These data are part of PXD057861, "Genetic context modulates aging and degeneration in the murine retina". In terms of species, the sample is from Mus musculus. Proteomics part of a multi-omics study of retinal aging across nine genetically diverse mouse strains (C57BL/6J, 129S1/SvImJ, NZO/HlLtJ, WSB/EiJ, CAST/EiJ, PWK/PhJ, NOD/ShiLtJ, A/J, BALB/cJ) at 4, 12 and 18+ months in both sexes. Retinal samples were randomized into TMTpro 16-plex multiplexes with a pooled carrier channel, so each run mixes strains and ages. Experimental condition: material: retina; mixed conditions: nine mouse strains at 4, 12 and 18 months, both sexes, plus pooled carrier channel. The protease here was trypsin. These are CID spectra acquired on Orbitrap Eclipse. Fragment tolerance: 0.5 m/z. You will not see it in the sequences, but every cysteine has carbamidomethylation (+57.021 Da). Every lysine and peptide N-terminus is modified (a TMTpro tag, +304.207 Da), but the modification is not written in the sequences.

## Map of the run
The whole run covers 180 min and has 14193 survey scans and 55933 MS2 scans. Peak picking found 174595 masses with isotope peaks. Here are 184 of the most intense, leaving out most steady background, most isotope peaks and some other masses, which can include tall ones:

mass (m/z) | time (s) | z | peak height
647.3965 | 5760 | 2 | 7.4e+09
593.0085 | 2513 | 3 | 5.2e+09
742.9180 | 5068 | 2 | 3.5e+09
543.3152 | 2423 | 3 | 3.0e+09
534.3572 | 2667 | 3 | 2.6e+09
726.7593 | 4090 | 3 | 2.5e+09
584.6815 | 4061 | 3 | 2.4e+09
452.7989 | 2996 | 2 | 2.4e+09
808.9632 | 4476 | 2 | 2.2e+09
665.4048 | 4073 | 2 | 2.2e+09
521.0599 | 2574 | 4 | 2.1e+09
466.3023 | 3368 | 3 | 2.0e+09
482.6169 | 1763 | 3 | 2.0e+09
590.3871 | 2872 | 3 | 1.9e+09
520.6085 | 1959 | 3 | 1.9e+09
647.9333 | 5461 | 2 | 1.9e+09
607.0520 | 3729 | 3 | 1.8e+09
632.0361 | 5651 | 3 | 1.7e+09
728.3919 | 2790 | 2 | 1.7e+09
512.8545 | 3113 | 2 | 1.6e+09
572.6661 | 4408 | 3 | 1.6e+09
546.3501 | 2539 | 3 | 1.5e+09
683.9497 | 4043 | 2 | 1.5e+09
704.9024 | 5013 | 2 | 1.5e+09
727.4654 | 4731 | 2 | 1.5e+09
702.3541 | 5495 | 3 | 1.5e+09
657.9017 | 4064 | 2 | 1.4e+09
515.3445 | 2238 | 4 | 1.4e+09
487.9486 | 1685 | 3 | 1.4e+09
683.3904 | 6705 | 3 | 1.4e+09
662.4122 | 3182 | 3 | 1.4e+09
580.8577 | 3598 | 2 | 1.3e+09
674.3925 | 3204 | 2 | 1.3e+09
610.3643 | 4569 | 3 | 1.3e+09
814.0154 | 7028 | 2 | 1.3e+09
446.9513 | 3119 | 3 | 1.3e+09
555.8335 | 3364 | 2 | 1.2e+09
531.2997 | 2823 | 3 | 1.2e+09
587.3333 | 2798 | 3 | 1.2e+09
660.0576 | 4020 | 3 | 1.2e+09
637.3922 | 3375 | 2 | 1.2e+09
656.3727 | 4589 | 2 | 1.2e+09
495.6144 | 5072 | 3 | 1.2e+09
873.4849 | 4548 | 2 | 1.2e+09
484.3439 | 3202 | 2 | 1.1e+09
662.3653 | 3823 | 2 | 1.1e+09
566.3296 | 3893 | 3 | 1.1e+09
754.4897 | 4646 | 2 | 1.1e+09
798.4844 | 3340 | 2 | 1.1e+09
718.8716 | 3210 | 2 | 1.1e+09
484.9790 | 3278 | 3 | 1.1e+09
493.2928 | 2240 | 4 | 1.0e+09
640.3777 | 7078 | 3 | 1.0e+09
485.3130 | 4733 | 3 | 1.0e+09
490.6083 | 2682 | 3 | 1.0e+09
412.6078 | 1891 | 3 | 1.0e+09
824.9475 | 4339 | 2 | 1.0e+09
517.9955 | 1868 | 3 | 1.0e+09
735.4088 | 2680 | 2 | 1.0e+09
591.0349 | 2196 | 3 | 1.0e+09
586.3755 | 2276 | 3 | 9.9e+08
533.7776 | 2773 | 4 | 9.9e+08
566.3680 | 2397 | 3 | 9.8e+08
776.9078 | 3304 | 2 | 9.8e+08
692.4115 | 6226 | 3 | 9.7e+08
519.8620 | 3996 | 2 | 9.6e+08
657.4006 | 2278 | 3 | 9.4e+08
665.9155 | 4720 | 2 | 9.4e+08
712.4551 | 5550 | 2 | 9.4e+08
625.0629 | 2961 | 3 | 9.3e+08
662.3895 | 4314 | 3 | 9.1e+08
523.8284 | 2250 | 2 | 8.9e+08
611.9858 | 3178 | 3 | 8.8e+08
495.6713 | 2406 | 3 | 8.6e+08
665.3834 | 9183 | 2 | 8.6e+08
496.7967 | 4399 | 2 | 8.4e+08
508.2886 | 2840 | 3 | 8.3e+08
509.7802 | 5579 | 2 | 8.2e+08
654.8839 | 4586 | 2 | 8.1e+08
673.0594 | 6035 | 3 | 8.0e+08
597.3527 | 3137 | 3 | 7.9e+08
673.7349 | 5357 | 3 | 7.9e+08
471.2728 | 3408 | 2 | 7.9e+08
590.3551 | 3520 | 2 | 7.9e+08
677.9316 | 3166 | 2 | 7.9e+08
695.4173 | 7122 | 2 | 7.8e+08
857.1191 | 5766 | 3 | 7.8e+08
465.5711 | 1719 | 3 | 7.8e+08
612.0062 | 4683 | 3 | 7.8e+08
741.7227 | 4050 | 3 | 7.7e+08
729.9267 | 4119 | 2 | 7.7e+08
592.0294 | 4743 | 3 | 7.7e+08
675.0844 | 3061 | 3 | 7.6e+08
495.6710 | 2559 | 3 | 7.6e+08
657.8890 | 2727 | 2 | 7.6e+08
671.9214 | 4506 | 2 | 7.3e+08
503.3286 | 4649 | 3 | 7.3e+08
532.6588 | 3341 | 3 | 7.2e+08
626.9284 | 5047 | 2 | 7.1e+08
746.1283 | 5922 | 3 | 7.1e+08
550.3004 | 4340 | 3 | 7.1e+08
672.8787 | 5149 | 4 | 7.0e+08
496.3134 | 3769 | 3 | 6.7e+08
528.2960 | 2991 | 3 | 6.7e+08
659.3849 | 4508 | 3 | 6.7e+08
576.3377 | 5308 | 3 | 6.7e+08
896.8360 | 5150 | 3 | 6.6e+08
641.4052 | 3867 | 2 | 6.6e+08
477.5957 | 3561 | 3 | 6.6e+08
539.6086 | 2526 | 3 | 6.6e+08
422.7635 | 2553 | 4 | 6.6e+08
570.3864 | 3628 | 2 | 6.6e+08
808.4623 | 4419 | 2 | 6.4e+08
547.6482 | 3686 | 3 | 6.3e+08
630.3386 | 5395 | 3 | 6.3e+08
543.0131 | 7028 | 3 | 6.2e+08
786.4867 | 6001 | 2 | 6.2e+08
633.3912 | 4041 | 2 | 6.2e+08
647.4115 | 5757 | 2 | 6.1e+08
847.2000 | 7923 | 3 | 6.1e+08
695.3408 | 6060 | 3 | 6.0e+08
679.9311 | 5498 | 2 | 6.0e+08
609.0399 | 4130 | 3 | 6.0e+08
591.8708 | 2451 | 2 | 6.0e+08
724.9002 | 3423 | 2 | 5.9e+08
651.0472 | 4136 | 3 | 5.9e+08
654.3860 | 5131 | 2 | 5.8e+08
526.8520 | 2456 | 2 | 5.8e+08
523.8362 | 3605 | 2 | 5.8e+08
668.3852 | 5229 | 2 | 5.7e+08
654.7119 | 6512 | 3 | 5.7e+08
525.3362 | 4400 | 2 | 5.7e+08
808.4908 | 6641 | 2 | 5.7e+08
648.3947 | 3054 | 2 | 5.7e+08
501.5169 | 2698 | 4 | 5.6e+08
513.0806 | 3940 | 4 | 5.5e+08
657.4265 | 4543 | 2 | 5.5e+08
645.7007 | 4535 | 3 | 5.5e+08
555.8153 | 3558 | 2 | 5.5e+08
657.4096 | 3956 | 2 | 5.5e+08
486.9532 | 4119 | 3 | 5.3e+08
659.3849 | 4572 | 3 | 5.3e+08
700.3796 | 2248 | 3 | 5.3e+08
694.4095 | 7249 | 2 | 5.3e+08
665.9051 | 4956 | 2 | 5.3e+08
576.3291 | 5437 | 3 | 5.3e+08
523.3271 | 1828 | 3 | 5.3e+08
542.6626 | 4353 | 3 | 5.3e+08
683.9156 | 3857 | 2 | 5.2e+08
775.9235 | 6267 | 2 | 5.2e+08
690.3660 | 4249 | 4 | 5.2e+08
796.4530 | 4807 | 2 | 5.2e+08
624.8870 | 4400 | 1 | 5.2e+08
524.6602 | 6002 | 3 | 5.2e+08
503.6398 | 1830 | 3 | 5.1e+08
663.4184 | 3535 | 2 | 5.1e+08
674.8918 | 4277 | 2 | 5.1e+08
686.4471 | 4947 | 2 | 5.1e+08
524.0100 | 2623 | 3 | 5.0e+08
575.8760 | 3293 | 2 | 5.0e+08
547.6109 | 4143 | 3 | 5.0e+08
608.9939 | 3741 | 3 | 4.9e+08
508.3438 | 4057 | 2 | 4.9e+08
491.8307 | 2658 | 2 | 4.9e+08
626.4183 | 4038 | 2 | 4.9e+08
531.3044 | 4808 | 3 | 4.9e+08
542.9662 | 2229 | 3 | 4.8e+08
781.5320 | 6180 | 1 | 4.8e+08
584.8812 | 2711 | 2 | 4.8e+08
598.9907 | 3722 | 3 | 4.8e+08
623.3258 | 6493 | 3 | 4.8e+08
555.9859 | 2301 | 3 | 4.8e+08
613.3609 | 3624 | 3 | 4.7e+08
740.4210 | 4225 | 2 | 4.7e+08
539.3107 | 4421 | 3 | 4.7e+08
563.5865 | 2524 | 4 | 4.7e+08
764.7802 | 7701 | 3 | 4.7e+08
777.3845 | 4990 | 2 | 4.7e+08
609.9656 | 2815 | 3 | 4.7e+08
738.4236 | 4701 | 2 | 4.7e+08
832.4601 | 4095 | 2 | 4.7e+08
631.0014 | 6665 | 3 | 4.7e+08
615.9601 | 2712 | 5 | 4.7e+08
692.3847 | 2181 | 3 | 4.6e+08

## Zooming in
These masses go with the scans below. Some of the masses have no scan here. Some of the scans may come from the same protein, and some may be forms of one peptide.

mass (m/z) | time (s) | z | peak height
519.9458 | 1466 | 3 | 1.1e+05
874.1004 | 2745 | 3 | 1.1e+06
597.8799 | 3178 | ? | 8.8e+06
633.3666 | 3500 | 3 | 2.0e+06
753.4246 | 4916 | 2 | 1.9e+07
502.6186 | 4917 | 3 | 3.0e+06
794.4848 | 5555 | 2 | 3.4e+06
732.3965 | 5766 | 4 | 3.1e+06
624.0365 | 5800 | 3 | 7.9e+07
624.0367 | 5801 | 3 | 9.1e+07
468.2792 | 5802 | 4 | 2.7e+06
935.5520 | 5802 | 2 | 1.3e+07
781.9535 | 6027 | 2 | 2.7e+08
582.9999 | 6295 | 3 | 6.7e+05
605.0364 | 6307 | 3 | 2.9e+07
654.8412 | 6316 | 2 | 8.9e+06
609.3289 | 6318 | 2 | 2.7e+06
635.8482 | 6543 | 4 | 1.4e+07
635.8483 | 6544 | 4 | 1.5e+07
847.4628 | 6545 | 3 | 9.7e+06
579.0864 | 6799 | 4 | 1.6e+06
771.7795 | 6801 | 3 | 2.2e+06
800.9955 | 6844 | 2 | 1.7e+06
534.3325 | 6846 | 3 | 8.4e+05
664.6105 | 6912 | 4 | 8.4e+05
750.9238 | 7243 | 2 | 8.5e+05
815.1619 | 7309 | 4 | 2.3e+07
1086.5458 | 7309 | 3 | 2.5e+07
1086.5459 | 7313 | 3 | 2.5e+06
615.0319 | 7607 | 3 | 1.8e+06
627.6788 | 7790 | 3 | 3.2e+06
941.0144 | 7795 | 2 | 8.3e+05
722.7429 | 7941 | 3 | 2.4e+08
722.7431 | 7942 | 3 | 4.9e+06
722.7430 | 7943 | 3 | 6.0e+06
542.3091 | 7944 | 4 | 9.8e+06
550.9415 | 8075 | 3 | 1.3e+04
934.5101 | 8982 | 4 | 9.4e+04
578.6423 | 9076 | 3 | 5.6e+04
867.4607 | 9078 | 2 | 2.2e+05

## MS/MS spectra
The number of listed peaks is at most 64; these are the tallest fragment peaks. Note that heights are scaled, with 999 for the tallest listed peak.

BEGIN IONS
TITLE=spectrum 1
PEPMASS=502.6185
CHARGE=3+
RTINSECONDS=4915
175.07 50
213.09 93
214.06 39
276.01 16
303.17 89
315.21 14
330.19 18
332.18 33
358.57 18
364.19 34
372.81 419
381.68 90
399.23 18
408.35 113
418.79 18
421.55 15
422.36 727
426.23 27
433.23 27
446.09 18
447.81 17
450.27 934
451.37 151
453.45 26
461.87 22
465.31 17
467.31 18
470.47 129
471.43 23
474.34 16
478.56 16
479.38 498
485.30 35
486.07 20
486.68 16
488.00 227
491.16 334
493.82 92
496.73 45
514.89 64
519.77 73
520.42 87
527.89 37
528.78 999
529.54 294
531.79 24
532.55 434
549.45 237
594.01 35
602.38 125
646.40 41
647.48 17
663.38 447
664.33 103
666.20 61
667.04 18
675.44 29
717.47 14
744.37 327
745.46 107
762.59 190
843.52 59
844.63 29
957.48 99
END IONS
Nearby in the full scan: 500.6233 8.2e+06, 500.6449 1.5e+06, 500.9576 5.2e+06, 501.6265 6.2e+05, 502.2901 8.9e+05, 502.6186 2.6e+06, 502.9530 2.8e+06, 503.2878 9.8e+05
Assigned peaks: 175.07 y1, 303.17 y2, 332.18 y5^2, 372.81 b4^2 or y6-H2O^2, 381.68 y6^2, 422.36 b5^2, 433.23 y3-NH3, 450.27 y3, 451.37 y3 13C, 470.47 b6-H2O^2, 479.38 b6^2, 488.00 y8^2, 496.73 parent-H2O^3, 528.78 b7^2, 532.55 b2, 549.45 y4, 602.38 b8^2, 646.40 y5-NH3, 647.48 y5-NH3 13C, 663.38 y5, 664.33 y5 13C, 744.37 b4, 745.46 b4 13C, 762.59 y6, 843.52 b5, 844.63 b5 13C, 957.48 b6
Match: LNPDVNVFQR
Posterior probability: 0.99
Other contenders: none
From: V-type proton ATPase 116 kDa subunit a 1 (Atp6v0a1, Q9Z1G4)

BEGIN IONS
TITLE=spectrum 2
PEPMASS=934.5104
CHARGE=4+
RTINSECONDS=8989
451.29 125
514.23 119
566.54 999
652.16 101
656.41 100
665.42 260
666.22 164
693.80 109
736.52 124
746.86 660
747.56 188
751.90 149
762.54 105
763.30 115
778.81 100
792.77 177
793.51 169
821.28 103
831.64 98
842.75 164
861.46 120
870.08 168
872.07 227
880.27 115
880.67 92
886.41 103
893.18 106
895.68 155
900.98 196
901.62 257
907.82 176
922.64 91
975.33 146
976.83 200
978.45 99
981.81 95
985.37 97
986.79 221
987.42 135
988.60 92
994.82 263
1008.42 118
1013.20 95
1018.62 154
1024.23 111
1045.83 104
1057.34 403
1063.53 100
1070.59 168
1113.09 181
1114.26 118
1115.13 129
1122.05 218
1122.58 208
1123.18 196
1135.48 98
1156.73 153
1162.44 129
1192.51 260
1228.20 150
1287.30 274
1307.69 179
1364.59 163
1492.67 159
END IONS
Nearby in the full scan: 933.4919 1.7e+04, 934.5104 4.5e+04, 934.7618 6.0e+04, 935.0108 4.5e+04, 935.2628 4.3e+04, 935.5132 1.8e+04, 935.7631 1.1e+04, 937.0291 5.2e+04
Assigned peaks: 451.29 y1, 566.54 y2, 665.42 y3, 736.52 y4, 746.86 b11^2, 762.54 b4, 793.51 y5, 861.46 b5, 986.79 b16^2, 1063.53 b7, 1122.58 y19^2, 1192.51 b20^2, 1287.30 y22^2, 1307.69 b22^2, 1364.59 b23^2, 1492.67 b11
Match: TLDQVSDVDNTPGLLVLQGLACLNTGAVDK
Posterior probability: 0.90
Other contenders: none
From: Superkiller complex protein 3 (Skic3, F8VPK0)

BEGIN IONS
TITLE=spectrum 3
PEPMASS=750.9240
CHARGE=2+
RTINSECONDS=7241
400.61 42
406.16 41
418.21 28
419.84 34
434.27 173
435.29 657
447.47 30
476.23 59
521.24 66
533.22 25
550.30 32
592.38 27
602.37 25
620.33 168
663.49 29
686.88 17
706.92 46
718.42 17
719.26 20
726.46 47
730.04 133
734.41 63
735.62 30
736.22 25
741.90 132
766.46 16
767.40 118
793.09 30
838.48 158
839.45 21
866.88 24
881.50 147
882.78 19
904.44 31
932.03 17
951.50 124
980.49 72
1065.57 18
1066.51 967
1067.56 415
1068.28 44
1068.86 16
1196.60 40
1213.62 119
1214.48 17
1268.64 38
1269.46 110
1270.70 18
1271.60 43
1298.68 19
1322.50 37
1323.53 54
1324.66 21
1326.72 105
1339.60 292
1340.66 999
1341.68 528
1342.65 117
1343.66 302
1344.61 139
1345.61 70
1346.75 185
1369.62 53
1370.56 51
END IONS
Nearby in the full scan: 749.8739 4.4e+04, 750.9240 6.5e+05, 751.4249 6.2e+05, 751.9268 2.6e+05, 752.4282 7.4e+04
Assigned peaks: 406.16 a1, 418.21 y3-NH3, 434.27 b1, 435.29 y3, 521.24 b2, 533.22 y4-NH3, 550.30 y4, 592.38 a3, 602.37 b3-H2O, 620.33 b3, 663.49 y5, 734.41 y6, 741.90 parent-H2O^2, 767.40 b4, 838.48 b5, 839.45 b5 13C, 881.50 y7, 951.50 b6, 980.49 y8, 1066.51 b7, 1067.56 y9, 1196.60 b8-NH3, 1213.62 b8, 1214.48 b8 13C, 1326.72 b9
Match: ESVFALDFLR
Posterior probability: 0.99
Other contenders: none
From: Surfeit locus protein 6 (Surf6, P70279)

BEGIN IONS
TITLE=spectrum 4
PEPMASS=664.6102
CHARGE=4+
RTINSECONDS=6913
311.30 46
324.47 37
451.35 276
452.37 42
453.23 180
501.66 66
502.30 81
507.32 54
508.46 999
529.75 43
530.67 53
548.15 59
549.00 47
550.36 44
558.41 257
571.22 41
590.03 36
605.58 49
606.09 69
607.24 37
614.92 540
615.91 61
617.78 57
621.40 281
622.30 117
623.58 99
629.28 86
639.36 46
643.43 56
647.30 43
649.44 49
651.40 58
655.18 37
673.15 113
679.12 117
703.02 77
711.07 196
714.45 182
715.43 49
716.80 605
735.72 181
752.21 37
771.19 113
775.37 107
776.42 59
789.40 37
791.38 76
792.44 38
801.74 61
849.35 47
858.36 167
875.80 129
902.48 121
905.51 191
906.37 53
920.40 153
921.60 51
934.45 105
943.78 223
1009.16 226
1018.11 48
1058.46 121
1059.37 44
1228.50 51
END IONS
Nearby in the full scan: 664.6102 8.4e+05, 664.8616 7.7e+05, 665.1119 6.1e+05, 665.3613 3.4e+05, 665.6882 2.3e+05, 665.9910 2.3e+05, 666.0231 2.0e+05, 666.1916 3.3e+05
Assigned peaks: 311.30 y3^2, 451.35 y1, 452.37 y1 13C, 453.23 b6^2, 508.46 y2, 558.41 b3-H2O or b8^2, 614.92 b9^2, 621.40 y3, 622.30 y3 13C, 714.45 y11^2, 771.19 y12^2, 791.38 b5, 792.44 b5 13C, 858.36 b14^2, 875.80 y14^2, 905.51 b6, 906.37 b6 13C, 943.78 b16-H2O^2, 1009.16 b17-H2O^2, 1018.11 b17^2
Match: VGDSQNPLLSDGDLSTMIGK
Posterior probability: 0.90
Other contenders: none
From: Transcription initiation factor IIB (Gtf2b, P62915)

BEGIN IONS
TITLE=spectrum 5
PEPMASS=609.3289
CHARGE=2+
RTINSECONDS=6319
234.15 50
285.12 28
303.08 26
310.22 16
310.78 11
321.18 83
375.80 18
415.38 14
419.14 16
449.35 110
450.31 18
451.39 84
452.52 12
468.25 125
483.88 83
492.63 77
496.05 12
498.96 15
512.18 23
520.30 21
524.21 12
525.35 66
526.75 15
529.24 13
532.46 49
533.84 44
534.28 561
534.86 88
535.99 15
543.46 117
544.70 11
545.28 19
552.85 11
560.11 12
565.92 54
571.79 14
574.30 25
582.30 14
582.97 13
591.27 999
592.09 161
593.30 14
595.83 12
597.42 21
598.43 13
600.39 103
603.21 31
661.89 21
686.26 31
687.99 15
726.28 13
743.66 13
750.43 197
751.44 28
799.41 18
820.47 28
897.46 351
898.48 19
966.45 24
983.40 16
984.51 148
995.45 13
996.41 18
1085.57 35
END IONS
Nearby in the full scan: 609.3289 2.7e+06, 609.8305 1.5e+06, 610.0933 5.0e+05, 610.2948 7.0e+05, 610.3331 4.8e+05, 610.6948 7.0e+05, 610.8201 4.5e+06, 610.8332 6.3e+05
Assigned peaks: 234.15 y2, 303.08 y3-H2O, 321.18 y3, 468.25 y4, 532.46 b2, 600.39 parent-H2O^2, 603.21 b3, 686.26 y6, 750.43 b4, 751.44 b4 13C, 897.46 b5, 898.48 b5 13C, 966.45 b6-H2O, 984.51 b6, 1085.57 b7
Match: NIAFFSTN
Posterior probability: 0.99
Other contenders: none
From: Sodium/potassium-transporting ATPase subunit alpha-1 (Atp1a1, Q8VDN2)

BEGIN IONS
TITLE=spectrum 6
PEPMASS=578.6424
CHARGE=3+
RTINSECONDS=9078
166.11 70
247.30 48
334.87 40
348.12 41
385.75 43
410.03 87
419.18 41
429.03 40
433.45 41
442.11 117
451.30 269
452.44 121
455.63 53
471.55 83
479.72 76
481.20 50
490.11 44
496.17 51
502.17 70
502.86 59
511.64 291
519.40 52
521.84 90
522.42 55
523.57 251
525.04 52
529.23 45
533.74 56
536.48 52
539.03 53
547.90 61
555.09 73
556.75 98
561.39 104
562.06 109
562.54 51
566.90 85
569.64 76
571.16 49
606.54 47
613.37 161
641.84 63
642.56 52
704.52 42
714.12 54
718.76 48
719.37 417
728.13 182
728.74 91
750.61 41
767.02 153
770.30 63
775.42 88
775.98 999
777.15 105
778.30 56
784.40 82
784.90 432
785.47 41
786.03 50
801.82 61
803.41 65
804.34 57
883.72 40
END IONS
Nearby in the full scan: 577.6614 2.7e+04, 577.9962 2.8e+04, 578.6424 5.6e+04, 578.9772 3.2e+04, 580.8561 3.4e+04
Assigned peaks: 166.11 y1, 556.75 b7^2, 613.37 b8^2, 719.37 b10-H2O^2, 728.74 b10^2, 770.30 b4, 775.98 b11-H2O^2, 784.90 b11^2
Match: FCTGLTQIETLF
Posterior probability: 0.90
Other contenders: none
From: Creatine kinase B-type (Ckb, Q04447)

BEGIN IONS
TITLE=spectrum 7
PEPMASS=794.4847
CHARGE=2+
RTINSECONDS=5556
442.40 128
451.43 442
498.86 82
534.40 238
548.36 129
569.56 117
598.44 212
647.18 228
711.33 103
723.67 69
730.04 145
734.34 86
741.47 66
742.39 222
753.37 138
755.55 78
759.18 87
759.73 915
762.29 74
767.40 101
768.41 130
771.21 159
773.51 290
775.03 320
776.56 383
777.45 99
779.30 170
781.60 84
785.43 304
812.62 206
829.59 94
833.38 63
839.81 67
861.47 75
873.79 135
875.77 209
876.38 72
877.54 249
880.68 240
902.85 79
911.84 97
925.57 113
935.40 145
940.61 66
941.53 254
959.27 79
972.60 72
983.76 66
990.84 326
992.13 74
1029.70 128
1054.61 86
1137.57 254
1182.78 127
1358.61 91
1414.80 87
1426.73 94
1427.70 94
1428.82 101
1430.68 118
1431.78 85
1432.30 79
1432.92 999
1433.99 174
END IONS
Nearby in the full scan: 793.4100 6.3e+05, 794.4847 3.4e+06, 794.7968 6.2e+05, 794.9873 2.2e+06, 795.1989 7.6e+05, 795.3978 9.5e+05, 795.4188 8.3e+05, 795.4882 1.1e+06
Assigned peaks: 451.43 y1, 534.40 b2, 598.44 y2, 711.33 y3, 776.56 b4, 777.45 b4 13C, 785.43 parent-H2O^2, 812.62 y4, 877.54 b5, 941.53 y5, 972.60 b6-H2O, 990.84 b6, 1054.61 y6, 1137.57 b7, 1182.78 y7
Match: TQIETLFK
Posterior probability: 0.99
Other contenders: none
From: Creatine kinase B-type (Ckb, Q04447)

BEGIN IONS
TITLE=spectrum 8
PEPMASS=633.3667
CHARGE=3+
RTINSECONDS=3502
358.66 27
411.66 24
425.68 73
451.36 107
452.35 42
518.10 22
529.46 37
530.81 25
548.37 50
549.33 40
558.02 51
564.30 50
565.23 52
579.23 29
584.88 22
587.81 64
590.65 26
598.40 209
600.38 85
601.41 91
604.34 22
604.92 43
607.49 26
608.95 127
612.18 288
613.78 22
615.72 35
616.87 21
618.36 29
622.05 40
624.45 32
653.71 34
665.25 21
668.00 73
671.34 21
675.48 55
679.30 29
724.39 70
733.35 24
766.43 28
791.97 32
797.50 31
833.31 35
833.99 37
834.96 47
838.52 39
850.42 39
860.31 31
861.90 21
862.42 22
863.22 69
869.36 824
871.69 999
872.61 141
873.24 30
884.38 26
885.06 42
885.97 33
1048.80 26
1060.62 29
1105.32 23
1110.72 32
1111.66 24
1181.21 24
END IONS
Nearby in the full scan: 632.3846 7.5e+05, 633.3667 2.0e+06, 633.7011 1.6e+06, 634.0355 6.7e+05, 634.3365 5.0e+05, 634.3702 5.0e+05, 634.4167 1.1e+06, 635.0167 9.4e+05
Assigned peaks: 451.36 y1, 452.35 y1 13C, 564.30 y2, 587.81 b7^2, 838.52 y4, 850.42 b4, 1060.62 b6
Match: RPYEPINCIK
Posterior probability: 0.90
Other contenders: none
From: General transcription factor 3C polypeptide 2 (Gm29609, Q3UU56)

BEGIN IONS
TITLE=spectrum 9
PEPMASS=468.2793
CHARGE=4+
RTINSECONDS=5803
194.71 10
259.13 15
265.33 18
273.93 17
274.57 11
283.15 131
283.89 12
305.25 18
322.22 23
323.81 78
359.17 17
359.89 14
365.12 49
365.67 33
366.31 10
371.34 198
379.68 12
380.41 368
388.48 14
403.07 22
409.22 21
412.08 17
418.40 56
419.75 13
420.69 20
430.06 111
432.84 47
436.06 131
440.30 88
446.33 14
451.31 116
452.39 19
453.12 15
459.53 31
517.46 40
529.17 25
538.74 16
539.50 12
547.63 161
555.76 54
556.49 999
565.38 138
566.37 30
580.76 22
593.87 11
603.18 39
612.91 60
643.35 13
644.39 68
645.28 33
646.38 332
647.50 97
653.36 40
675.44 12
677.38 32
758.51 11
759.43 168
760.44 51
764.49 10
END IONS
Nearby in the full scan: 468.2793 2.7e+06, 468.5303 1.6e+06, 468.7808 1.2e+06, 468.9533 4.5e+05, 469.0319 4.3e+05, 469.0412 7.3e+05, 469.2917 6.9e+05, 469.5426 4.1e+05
Assigned peaks: 283.15 y2^2, 380.41 b4^2, 418.40 b1, 451.31 y1, 452.39 y1 13C, 517.46 b2, 556.49 y7^2, 565.38 y2, 566.37 y2 13C, 612.91 y8^2, 644.39 b9-H2O^2, 646.38 b3, 647.50 b3 13C, 653.36 b9^2, 677.38 y9^2, 759.43 b4, 760.44 b4 13C
Match: IVEIPFNSTNK
Posterior probability: 0.99
Other contenders: none
From: Sodium/potassium-transporting ATPase subunit alpha-1 (Atp1a1, Q8VDN2)

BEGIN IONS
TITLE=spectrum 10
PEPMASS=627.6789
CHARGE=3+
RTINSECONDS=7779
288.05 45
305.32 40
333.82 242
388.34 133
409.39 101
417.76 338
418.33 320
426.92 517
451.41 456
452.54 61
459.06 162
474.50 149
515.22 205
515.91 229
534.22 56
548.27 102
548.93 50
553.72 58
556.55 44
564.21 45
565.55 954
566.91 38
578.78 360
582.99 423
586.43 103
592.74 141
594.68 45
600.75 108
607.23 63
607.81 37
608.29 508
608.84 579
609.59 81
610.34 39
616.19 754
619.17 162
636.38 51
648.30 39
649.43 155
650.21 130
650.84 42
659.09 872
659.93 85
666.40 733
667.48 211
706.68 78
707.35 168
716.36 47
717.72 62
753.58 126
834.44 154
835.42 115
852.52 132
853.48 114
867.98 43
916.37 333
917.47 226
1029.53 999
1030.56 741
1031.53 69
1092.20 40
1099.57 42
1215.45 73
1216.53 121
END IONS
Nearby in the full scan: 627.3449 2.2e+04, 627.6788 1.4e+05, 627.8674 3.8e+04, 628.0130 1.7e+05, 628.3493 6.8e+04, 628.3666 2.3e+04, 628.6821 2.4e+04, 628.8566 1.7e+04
Assigned peaks: 333.82 y3^2, 426.92 y4^2, 451.41 y1, 452.54 y1 13C, 459.06 b4^2, 474.50 y5-H2O^2, 515.22 b5^2, 548.27 y2-NH3, 565.55 y2, 608.29 b6^2, 648.30 y3-H2O, 649.43 y3-NH3, 659.09 b7^2, 666.40 y3, 667.48 y3 13C, 753.58 b3, 834.44 y4-H2O, 852.52 y4, 916.37 b4, 917.47 b4 13C, 1029.53 b5, 1030.56 b5 13C, 1215.45 b6
Match: WFDYLWTNK
Posterior probability: 0.99
Other contenders: none
From: Cyclic nucleotide-gated channel alpha-1 (Cnga1, P29974) (or a close relative)

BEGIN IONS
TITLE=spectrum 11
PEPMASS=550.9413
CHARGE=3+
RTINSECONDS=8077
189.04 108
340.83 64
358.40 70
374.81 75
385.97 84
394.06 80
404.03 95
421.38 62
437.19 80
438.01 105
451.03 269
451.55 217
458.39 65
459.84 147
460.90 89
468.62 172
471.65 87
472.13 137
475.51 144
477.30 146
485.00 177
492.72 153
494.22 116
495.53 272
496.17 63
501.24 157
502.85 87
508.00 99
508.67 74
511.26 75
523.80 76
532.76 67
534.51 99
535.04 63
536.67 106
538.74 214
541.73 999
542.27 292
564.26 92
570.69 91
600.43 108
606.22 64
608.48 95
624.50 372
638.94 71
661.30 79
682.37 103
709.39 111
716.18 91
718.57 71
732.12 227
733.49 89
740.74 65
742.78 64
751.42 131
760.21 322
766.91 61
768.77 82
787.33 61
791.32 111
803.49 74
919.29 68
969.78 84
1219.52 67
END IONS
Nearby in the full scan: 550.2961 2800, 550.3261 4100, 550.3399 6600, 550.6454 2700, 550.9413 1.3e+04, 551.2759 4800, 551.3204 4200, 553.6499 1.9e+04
Assigned peaks: 189.04 y2, 600.43 b3-H2O, 624.50 y11^2, 638.94 b9^2, 661.30 y6, 732.12 b10^2 or y7, 733.49 b4, 751.42 b11-H2O^2, 760.21 b11^2, 919.29 b5, 1219.52 b8
Match: VVDDWANDGWGL
Posterior probability: 0.85
Other contenders: other (prob. 0.15)
From: Calnexin (Canx, P35564)

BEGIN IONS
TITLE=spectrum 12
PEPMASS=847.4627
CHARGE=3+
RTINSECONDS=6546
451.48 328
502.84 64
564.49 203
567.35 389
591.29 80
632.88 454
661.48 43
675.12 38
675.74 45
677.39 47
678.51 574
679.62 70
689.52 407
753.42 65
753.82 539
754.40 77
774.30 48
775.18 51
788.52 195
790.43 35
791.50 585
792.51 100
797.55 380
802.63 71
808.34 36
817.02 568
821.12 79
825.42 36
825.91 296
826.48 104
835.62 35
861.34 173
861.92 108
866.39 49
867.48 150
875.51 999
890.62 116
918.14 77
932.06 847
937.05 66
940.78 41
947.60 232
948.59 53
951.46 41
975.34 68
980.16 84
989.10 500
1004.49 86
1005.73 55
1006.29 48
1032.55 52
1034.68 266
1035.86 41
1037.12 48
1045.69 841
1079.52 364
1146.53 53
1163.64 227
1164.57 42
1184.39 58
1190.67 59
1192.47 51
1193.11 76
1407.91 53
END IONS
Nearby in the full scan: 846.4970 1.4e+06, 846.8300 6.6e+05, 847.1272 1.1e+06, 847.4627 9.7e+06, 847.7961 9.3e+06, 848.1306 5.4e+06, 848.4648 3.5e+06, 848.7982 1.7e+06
Assigned peaks: 451.48 y1, 502.84 b6^2, 564.49 y2, 567.35 b7^2, 591.29 b3, 632.88 b8^2, 661.48 y3-NH3, 678.51 y3, 679.62 y3 13C, 689.52 b9^2, 753.82 b10^2, 788.52 b11-H2O^2, 791.50 y4, 792.51 y4 13C, 797.55 b11^2, 817.02 b12-H2O^2, 825.91 b12^2, 867.48 b5, 875.51 b13^2, 890.62 y5, 932.06 b14^2, 947.60 y6, 948.59 y6 13C, 980.16 b15-H2O^2, 989.10 b15^2, 1004.49 b6, 1034.68 y7, 1035.86 y7 13C, 1045.69 b16^2, 1163.64 y8, 1164.57 y8 13C, 1407.91 y10
Match: GNDLYHEMIESGVINLK
Posterior probability: 0.99
Other contenders: none
From: ATP synthase F(1) complex catalytic subunit beta, mitochondrial (Atp5f1b, P56480)

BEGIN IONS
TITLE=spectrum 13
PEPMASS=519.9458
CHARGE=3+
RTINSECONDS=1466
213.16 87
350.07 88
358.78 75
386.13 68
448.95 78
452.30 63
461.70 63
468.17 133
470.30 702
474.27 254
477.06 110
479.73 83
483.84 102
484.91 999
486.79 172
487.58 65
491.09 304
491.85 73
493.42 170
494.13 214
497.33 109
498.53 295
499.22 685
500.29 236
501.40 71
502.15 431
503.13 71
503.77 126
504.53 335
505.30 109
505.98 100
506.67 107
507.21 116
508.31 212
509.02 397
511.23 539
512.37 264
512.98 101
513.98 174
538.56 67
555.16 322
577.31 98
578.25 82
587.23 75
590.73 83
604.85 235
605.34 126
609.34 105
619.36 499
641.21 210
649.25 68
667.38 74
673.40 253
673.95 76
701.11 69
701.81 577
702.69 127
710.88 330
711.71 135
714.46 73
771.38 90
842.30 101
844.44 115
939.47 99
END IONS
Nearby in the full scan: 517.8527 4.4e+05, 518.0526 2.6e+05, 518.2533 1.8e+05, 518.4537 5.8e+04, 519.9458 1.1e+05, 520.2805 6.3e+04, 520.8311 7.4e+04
Assigned peaks: 213.16 y2, 350.07 y3, 386.13 y7^2, 470.30 y9^2, 491.09 b8^2, 513.98 parent-H2O^3, 555.16 b9^2, 577.31 y5, 604.85 b10^2, 619.36 b4, 673.40 b11^2, 701.81 b12^2, 714.46 y6, 771.38 y7, 842.30 y8, 844.44 b7, 939.47 y9
Match: GGSLPAGHQVHGH
Posterior probability: 0.99
Other contenders: none
From: Basement membrane-specific heparan sulfate proteoglycan core protein (Hspg2, Q05793)

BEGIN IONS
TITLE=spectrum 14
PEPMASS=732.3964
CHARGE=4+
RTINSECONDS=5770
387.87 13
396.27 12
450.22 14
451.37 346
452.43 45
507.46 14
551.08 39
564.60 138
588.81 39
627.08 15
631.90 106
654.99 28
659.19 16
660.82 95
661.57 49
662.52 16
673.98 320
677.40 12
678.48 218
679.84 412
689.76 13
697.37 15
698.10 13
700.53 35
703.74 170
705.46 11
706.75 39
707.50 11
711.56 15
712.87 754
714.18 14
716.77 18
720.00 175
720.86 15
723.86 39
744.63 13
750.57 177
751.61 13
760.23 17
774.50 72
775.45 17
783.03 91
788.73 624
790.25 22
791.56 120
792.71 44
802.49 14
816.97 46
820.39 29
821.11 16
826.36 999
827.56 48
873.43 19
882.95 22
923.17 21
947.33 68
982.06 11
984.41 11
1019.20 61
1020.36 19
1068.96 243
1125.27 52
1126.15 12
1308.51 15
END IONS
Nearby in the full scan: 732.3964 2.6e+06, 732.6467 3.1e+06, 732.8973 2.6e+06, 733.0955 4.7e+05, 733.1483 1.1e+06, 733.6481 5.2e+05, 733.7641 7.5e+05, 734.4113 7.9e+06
Compared with scan 12, the neutral mass is about 386.19 Da heavier. Recurring here: scan 12's y1, y2, y3 and y4. Moved by the same mass, divided by the ion's charge: scan 12's b12^2 to 1019.20 (b15^2 here), b13^2 to 1068.96 (b16^2 here), b14^2 to 1125.27 (b17^2 here).
Assigned peaks: 451.37 y1, 452.43 y1 13C, 564.60 y2, 631.90 b13^3, 660.82 b14^3, 678.48 y3, 679.84 b15^3, 712.87 b16^3, 750.57 b17^3, 774.50 y4-NH3, 775.45 y4-NH3 13C, 788.73 b18^3, 791.56 y4, 792.71 y4 13C, 816.97 b11-H2O^2, 826.36 b11^2 or b19^3, 1019.20 b15^2, 1068.96 b16^2, 1125.27 b17^2
Match: TREGNDLYHEMIESGVINLK
Posterior probability: 0.99
Other contenders: none
From: ATP synthase F(1) complex catalytic subunit beta, mitochondrial (Atp5f1b, P56480)

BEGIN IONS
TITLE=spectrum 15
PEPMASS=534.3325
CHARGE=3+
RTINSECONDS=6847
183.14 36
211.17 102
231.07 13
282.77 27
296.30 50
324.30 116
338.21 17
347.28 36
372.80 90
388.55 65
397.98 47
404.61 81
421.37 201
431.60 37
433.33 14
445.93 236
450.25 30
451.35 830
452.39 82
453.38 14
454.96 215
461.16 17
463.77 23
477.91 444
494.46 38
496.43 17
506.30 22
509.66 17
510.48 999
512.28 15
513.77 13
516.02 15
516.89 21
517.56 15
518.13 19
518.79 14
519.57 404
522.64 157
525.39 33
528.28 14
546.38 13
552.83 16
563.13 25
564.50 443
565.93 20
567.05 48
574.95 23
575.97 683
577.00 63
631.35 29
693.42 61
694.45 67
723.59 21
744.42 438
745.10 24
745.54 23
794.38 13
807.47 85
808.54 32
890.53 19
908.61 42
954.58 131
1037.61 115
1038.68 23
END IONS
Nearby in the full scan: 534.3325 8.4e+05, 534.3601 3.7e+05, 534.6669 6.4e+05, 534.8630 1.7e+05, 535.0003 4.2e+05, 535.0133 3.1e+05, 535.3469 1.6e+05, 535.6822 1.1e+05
Assigned peaks: 282.77 y2^2, 347.28 y3^2, 397.98 y4^2, 404.61 b4^2, 445.93 b5-H2O^2 or y5-NH3^2, 451.35 y1, 510.48 b6-H2O^2, 519.57 b6^2, 564.50 y2, 693.42 y3, 694.45 b3, 807.47 b4, 808.54 b4 13C, 908.61 b5, 1037.61 b6, 1038.68 b6 13C
Match: FLELTELK
Posterior probability: 0.99
Other contenders: none
From: V-type proton ATPase 116 kDa subunit a 1 (Atp6v0a1, Q9Z1G4) (or a close relative)

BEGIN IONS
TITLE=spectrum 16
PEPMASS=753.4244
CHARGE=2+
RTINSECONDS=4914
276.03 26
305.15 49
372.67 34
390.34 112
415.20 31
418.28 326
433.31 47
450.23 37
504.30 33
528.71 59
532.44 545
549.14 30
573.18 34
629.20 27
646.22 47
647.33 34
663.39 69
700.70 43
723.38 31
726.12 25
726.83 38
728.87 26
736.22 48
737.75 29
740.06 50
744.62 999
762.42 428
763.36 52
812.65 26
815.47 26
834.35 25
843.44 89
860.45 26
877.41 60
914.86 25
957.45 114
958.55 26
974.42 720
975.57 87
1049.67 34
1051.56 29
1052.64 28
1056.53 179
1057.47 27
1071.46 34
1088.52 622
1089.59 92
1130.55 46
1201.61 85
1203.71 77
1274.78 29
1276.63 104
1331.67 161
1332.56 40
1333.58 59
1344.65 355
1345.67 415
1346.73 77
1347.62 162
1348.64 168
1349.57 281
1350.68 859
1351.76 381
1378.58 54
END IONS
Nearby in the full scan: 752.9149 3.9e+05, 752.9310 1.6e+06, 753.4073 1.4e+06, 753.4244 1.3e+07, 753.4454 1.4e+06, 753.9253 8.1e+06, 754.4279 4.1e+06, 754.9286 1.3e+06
Same neutral mass as scan 1, at another charge and at about the same time. The peaks in common include scan 1's b2, b5, b6, y3, y4, y5 and y6.
Assigned peaks: 390.34 a1, 418.28 b1, 433.31 y3-NH3, 450.23 y3, 504.30 a2, 532.44 b2, 549.14 y4, 629.20 b3, 646.22 y5-NH3, 663.39 y5, 744.62 parent-H2O^2, 762.42 y6, 763.36 y6 13C, 815.47 a5, 843.44 b5, 860.45 y7-NH3, 877.41 y7, 957.45 b6, 958.55 b6 13C, 974.42 y8, 975.57 y8 13C, 1056.53 b7, 1057.47 b7 13C, 1071.46 y9-NH3, 1088.52 y9, 1089.59 y9 13C, 1203.71 b8, 1331.67 b9, 1332.56 b9 13C
Match: LNPDVNVFQR
Posterior probability: 0.99
Other contenders: none
From: V-type proton ATPase 116 kDa subunit a 1 (Atp6v0a1, Q9Z1G4)

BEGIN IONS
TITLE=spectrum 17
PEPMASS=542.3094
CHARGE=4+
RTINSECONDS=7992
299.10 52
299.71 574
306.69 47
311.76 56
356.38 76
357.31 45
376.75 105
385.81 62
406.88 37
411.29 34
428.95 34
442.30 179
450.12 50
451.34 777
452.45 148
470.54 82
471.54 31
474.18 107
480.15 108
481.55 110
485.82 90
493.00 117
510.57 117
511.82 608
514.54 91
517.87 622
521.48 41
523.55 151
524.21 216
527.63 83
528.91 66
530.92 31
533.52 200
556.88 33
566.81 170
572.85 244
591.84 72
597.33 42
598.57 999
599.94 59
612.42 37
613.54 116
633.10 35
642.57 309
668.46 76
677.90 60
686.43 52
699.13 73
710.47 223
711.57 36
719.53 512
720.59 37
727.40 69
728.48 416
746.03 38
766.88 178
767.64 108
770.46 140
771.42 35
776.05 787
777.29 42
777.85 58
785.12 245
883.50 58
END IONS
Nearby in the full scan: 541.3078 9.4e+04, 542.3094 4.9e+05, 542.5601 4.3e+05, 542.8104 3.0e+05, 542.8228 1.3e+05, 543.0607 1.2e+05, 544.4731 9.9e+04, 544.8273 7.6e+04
Relative to scan 6, the neutral mass is about 432.30 Da heavier. Recurring here: scan 6's b4, b7^2, b8^2, b10^2 and b11^2. Moved by the same mass: scan 6's y1 to 598.57 (y2 here).
Assigned peaks: 299.71 y2^2, 451.34 y1, 493.00 b6^2, 556.88 b7^2, 598.57 y2, 612.42 b2, 613.54 b8^2, 642.57 y8^2, 699.13 y9^2, 719.53 b10-H2O^2, 728.48 b10^2, 770.46 b4, 771.42 b4 13C, 776.05 b11-H2O^2, 785.12 b11^2, 883.50 b5
Match: FCTGLTQIETLFK
Posterior probability: 0.99
Other contenders: none
From: Creatine kinase B-type (Ckb, Q04447)

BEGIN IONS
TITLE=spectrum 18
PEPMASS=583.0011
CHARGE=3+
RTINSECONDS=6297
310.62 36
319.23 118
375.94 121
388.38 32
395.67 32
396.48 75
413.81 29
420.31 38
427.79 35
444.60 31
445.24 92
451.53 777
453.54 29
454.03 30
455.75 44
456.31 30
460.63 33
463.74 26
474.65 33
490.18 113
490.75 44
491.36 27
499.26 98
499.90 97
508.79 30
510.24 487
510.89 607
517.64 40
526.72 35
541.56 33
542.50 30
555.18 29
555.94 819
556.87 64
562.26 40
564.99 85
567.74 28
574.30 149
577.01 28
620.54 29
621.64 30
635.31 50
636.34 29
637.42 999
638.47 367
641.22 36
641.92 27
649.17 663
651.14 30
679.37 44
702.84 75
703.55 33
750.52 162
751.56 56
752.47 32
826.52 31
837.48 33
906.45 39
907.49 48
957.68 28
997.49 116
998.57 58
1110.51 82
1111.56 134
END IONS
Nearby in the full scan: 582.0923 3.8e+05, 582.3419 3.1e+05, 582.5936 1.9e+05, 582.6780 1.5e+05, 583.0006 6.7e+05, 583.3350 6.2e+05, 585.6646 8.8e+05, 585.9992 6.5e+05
Assigned peaks: 319.23 y2^2 or b3^2, 375.94 b4^2 or y3^2, 451.53 y1, 455.75 y4^2, 490.18 b2 or b6-H2O^2, 499.26 y5^2 or b6^2, 555.94 y6^2 or b7^2, 637.42 y2, 638.47 y2 13C, 649.17 b8^2, 750.52 y3 or b4, 837.48 b5, 997.49 b6 or y5, 1110.51 b7 or y6
Match: NAFISCIWK
Posterior probability: 0.99
Other contenders: none
From: Exocyst complex component 1 (Exoc1, Q8R3S6)

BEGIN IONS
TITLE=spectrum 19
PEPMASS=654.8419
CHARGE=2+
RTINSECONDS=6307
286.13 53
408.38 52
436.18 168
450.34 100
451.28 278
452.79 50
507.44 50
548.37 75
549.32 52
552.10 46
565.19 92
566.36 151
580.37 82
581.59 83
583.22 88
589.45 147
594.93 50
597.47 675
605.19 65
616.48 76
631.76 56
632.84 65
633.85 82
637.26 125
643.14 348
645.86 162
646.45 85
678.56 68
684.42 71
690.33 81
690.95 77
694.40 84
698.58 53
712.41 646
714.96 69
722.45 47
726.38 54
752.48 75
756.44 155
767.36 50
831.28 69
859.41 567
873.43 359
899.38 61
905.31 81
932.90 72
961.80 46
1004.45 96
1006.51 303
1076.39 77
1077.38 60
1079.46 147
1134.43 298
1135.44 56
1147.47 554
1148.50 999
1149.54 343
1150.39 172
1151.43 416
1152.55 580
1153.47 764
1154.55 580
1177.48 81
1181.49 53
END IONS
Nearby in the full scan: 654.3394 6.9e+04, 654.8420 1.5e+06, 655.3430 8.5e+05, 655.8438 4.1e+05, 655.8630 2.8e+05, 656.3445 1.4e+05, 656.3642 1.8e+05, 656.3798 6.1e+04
Assigned peaks: 286.13 y2-NH3, 408.38 a1, 436.18 b1, 450.34 y3, 565.19 b2-H2O, 580.37 y4-NH3, 583.22 b2, 597.47 y4, 645.86 parent-H2O^2, 684.42 a3, 694.40 b3-H2O, 712.41 b3, 726.38 y5, 859.41 b4, 873.43 y6, 1006.51 b5, 1134.43 b6, 1135.44 b6 13C
Match: MFEFFQR
Posterior probability: 0.99
Other contenders: none
From: Cyclic nucleotide-gated channel alpha-1 (Cnga1, P29974)

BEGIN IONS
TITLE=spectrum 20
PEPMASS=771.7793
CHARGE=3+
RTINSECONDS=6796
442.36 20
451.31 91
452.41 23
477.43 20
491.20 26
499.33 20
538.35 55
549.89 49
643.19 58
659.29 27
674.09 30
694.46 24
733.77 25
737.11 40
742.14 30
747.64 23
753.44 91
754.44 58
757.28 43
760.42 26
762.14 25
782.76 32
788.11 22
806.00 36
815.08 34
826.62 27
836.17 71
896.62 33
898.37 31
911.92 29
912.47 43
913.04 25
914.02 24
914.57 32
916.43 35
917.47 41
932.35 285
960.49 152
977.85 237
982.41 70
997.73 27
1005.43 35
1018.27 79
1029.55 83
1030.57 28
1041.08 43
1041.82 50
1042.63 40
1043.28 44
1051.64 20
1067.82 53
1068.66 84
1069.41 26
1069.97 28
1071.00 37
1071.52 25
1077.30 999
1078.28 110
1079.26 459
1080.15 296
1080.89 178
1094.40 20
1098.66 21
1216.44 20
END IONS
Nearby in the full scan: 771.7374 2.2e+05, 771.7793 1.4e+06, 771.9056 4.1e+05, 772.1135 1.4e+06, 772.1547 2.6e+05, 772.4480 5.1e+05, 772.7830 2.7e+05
Compared with scan 10, the neutral mass is about 432.30 Da heavier. Shared peaks include scan 10's b3, b4, b5 and y1. Moved by the same mass: scan 10's y2 to 997.73 (y3 here), y3 to 1098.66 (y4 here).
Assigned peaks: 451.31 y1, 452.41 y1 13C, 491.20 b1, 753.44 b3, 754.44 b3 13C, 916.43 b4, 932.35 b9^2, 997.73 y3, 1029.55 b5, 1030.57 b5 13C, 1080.89 y4-H2O, 1098.66 y4
Match: WFDYLWTNKK
Posterior probability: 0.99
Other contenders: none
From: Cyclic nucleotide-gated channel alpha-1 (Cnga1, P29974) (or a close relative)

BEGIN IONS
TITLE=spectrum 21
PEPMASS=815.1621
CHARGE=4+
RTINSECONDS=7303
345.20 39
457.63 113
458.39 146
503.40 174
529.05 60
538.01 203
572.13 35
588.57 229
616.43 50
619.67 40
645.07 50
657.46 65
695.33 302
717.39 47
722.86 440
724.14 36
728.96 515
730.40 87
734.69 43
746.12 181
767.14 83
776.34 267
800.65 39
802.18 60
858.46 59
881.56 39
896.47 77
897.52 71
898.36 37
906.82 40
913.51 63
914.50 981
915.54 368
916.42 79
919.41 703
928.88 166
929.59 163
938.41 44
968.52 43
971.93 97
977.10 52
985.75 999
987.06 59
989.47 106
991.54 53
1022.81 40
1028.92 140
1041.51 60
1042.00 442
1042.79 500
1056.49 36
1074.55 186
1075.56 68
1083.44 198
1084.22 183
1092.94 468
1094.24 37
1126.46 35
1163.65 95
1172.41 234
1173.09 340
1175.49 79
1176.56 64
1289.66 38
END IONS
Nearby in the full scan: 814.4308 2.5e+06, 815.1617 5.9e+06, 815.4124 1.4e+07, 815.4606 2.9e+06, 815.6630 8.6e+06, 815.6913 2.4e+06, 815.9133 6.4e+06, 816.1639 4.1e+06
Assigned peaks: 345.20 y3, 457.63 y9^2, 503.40 y5, 538.01 y10^2, 588.57 y11^2 or b6^2, 616.43 y6, 645.07 y12^2, 695.33 y19^3, 730.40 y7, 858.46 b4, 896.47 y9-H2O, 914.50 y9, 915.54 y9 13C, 928.88 b12^2, 985.75 b13^2, 989.47 b5, 1042.00 y19^2 or b14^2, 1056.49 y10-H2O, 1074.55 y10, 1075.56 y10 13C, 1092.94 b15^2, 1163.65 b16-H2O^2, 1172.41 b16^2, 1289.66 b7
Match: NYEFMWNPHLGYILTCPSNLGTGLR
Posterior probability: 0.99
Other contenders: none
From: Creatine kinase B-type (Ckb, Q04447)

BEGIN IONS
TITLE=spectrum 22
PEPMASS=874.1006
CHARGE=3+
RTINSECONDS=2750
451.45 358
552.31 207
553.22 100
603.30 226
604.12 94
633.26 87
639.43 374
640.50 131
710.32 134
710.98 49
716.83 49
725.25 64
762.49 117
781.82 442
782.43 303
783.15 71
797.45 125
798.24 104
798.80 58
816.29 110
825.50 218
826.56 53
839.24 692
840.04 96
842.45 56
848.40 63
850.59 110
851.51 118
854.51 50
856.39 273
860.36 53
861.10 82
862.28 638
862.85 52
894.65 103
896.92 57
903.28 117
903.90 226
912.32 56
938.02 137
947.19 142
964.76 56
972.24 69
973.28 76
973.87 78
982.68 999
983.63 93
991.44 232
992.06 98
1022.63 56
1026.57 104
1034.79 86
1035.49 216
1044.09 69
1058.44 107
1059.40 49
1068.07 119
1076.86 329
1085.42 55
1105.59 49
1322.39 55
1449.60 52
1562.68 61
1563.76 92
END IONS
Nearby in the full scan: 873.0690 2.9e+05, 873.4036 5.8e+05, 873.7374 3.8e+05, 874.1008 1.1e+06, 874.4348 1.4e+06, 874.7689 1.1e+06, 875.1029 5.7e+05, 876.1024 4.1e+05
Assigned peaks: 451.45 y1, 552.31 y2, 553.22 y2 13C, 633.26 b4, 639.43 y3, 640.50 y3 13C, 710.32 y4, 725.25 b12^2, 762.49 b5, 781.82 b13^2, 797.45 y5, 816.29 b14-H2O^2, 825.50 b14^2, 848.40 a7, 903.90 b16-H2O^2 or b16-NH3^2, 912.32 b16^2, 947.19 b17-H2O^2, 982.68 b18-H2O^2, 991.44 b8 or b18^2, 1034.79 b19^2, 1058.44 y8, 1059.40 y8 13C, 1105.59 b9, 1449.60 b12, 1562.68 b13
Match: GAEAEGGDNSEQLSSSSASTK
Posterior probability: 0.99
Other contenders: none
From: IQ motif and SEC7 domain-containing protein 3 (Iqsec3, Q3TES0)

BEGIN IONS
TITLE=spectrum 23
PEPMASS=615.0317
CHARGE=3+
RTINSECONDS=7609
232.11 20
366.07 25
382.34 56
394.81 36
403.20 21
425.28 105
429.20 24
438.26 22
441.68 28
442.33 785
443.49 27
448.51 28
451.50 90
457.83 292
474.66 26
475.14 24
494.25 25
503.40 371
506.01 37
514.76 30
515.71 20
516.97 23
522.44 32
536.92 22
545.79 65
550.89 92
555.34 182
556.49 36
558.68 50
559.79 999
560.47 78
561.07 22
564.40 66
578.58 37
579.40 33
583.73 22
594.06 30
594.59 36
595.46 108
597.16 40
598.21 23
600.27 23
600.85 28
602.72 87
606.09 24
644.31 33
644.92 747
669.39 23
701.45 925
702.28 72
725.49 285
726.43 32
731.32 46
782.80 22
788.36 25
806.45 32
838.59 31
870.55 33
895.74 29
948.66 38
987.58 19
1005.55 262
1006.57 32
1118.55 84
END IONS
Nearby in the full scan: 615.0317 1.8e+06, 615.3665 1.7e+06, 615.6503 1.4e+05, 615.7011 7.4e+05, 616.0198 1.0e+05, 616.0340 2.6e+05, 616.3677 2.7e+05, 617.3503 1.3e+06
Assigned peaks: 232.11 y2, 425.28 y4-NH3, 442.33 y4, 443.49 y4 13C, 448.51 y9^2, 503.40 b7^2, 550.89 b8-H2O^2, 555.34 y5, 556.49 y5 13C, 559.79 b8^2, 595.46 y6-NH3, 602.72 b3, 644.92 b10^2, 701.45 b11^2, 725.49 y7, 726.43 y7 13C, 788.36 b5, 838.59 y8, 948.66 b6, 987.58 b7-H2O, 1005.55 b7, 1006.57 b7 13C, 1118.55 b8
Match: ALLEGCGLLGLPLGR
Posterior probability: 0.99
Other contenders: none
From: IQ motif and SEC7 domain-containing protein 3 (Iqsec3, Q3TES0)

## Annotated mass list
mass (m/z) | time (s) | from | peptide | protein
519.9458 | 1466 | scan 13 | GGSLPAGHQVHGH | Hspg2
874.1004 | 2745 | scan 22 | GAEAEGGDNSEQLSSSSASTK | Iqsec3
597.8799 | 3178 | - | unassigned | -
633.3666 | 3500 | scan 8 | RPYEPINCIK | General transcription factor 3C polypeptide 2 (Q3UU56)
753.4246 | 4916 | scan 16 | LNPDVNVFQR | Atp6v0a1
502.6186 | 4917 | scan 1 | LNPDVNVFQR | Atp6v0a1
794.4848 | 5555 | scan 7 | TQIETLFK | Ckb
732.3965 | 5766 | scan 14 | TREGNDLYHEMIESGVINLK | Atp5f1b
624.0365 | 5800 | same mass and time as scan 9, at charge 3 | IVEIPFNSTNK | Atp1a1
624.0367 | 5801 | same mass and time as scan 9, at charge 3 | IVEIPFNSTNK | Atp1a1
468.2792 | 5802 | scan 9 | IVEIPFNSTNK | Atp1a1
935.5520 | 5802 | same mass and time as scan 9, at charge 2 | IVEIPFNSTNK | Atp1a1
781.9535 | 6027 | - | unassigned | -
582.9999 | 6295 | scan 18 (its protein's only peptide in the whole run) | NAFISCIWK | Exoc1 (rests on one peptide)
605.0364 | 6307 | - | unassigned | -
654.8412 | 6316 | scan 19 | MFEFFQR | Cnga1
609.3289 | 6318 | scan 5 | NIAFFSTN | Atp1a1
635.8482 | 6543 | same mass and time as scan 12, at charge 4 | GNDLYHEMIESGVINLK | Atp5f1b
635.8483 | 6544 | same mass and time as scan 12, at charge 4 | GNDLYHEMIESGVINLK | Atp5f1b
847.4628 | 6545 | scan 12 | GNDLYHEMIESGVINLK | Atp5f1b
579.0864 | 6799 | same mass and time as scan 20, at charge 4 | WFDYLWTNKK | Cnga1 (or a close relative)
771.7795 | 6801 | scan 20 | WFDYLWTNKK | Cnga1 (or a close relative)
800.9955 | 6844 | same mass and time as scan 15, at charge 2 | FLELTELK | Atp6v0a1 (or a close relative)
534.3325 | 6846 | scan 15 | FLELTELK | Atp6v0a1 (or a close relative)
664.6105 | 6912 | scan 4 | VGDSQNPLLSDGDLSTMIGK | Gtf2b
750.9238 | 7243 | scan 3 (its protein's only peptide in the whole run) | ESVFALDFLR | Surf6 (rests on one peptide)
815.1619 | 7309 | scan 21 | NYEFMWNPHLGYILTCPSNLGTGLR | Ckb
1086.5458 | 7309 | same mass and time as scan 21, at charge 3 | NYEFMWNPHLGYILTCPSNLGTGLR | Ckb
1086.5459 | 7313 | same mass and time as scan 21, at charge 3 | NYEFMWNPHLGYILTCPSNLGTGLR | Ckb
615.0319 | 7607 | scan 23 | ALLEGCGLLGLPLGR | Iqsec3
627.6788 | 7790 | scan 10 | WFDYLWTNK | Cnga1 (or a close relative)
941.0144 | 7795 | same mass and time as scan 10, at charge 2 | WFDYLWTNK | Cnga1 (or a close relative)
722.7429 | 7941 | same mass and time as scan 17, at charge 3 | FCTGLTQIETLFK | Ckb
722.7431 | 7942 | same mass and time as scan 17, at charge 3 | FCTGLTQIETLFK | Ckb
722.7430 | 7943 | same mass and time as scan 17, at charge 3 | FCTGLTQIETLFK | Ckb
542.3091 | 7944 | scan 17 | FCTGLTQIETLFK | Ckb
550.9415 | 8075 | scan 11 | VVDDWANDGWGL | Canx
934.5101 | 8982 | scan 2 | TLDQVSDVDNTPGLLVLQGLACLNTGAVDK | Skic3
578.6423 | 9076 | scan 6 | FCTGLTQIETLF | Ckb
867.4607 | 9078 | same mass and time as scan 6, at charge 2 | FCTGLTQIETLF | Ckb

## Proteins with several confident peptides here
- Scans 1, 15 and 16: 2 peptides of V-type proton ATPase 116 kDa subunit a 1 (Atp6v0a1, Q9Z1G4). These scans cover residues 40-49 and 122-129 of its 839 residues. 1 of the peptides could also come from a close relative.
- Scans 5 and 9: 2 peptides of Sodium/potassium-transporting ATPase subunit alpha-1 (Atp1a1, Q8VDN2). These scans cover residues 241-248 and 477-487 of its 1023 residues.
- Scans 6, 7, 17 and 21: 4 peptides of Creatine kinase B-type (Ckb, Q04447). These scans cover residues 253-265 and 268-292 of its 381 residues.
- Scans 10, 19 and 20: 3 peptides of Cyclic nucleotide-gated channel alpha-1 (Cnga1, P29974). These scans cover residues 273-279 and 429-438 of its 684 residues. 2 of the peptides could also come from a close relative.
- Scans 12 and 14: 2 peptides of ATP synthase F(1) complex catalytic subunit beta, mitochondrial (Atp5f1b, P56480). These scans cover residues 240-259 of its 529 residues.
- Scans 22 and 23: 2 peptides of IQ motif and SEC7 domain-containing protein 3 (Iqsec3, Q3TES0). These scans cover residues 366-380 and 589-609 of its 1195 residues.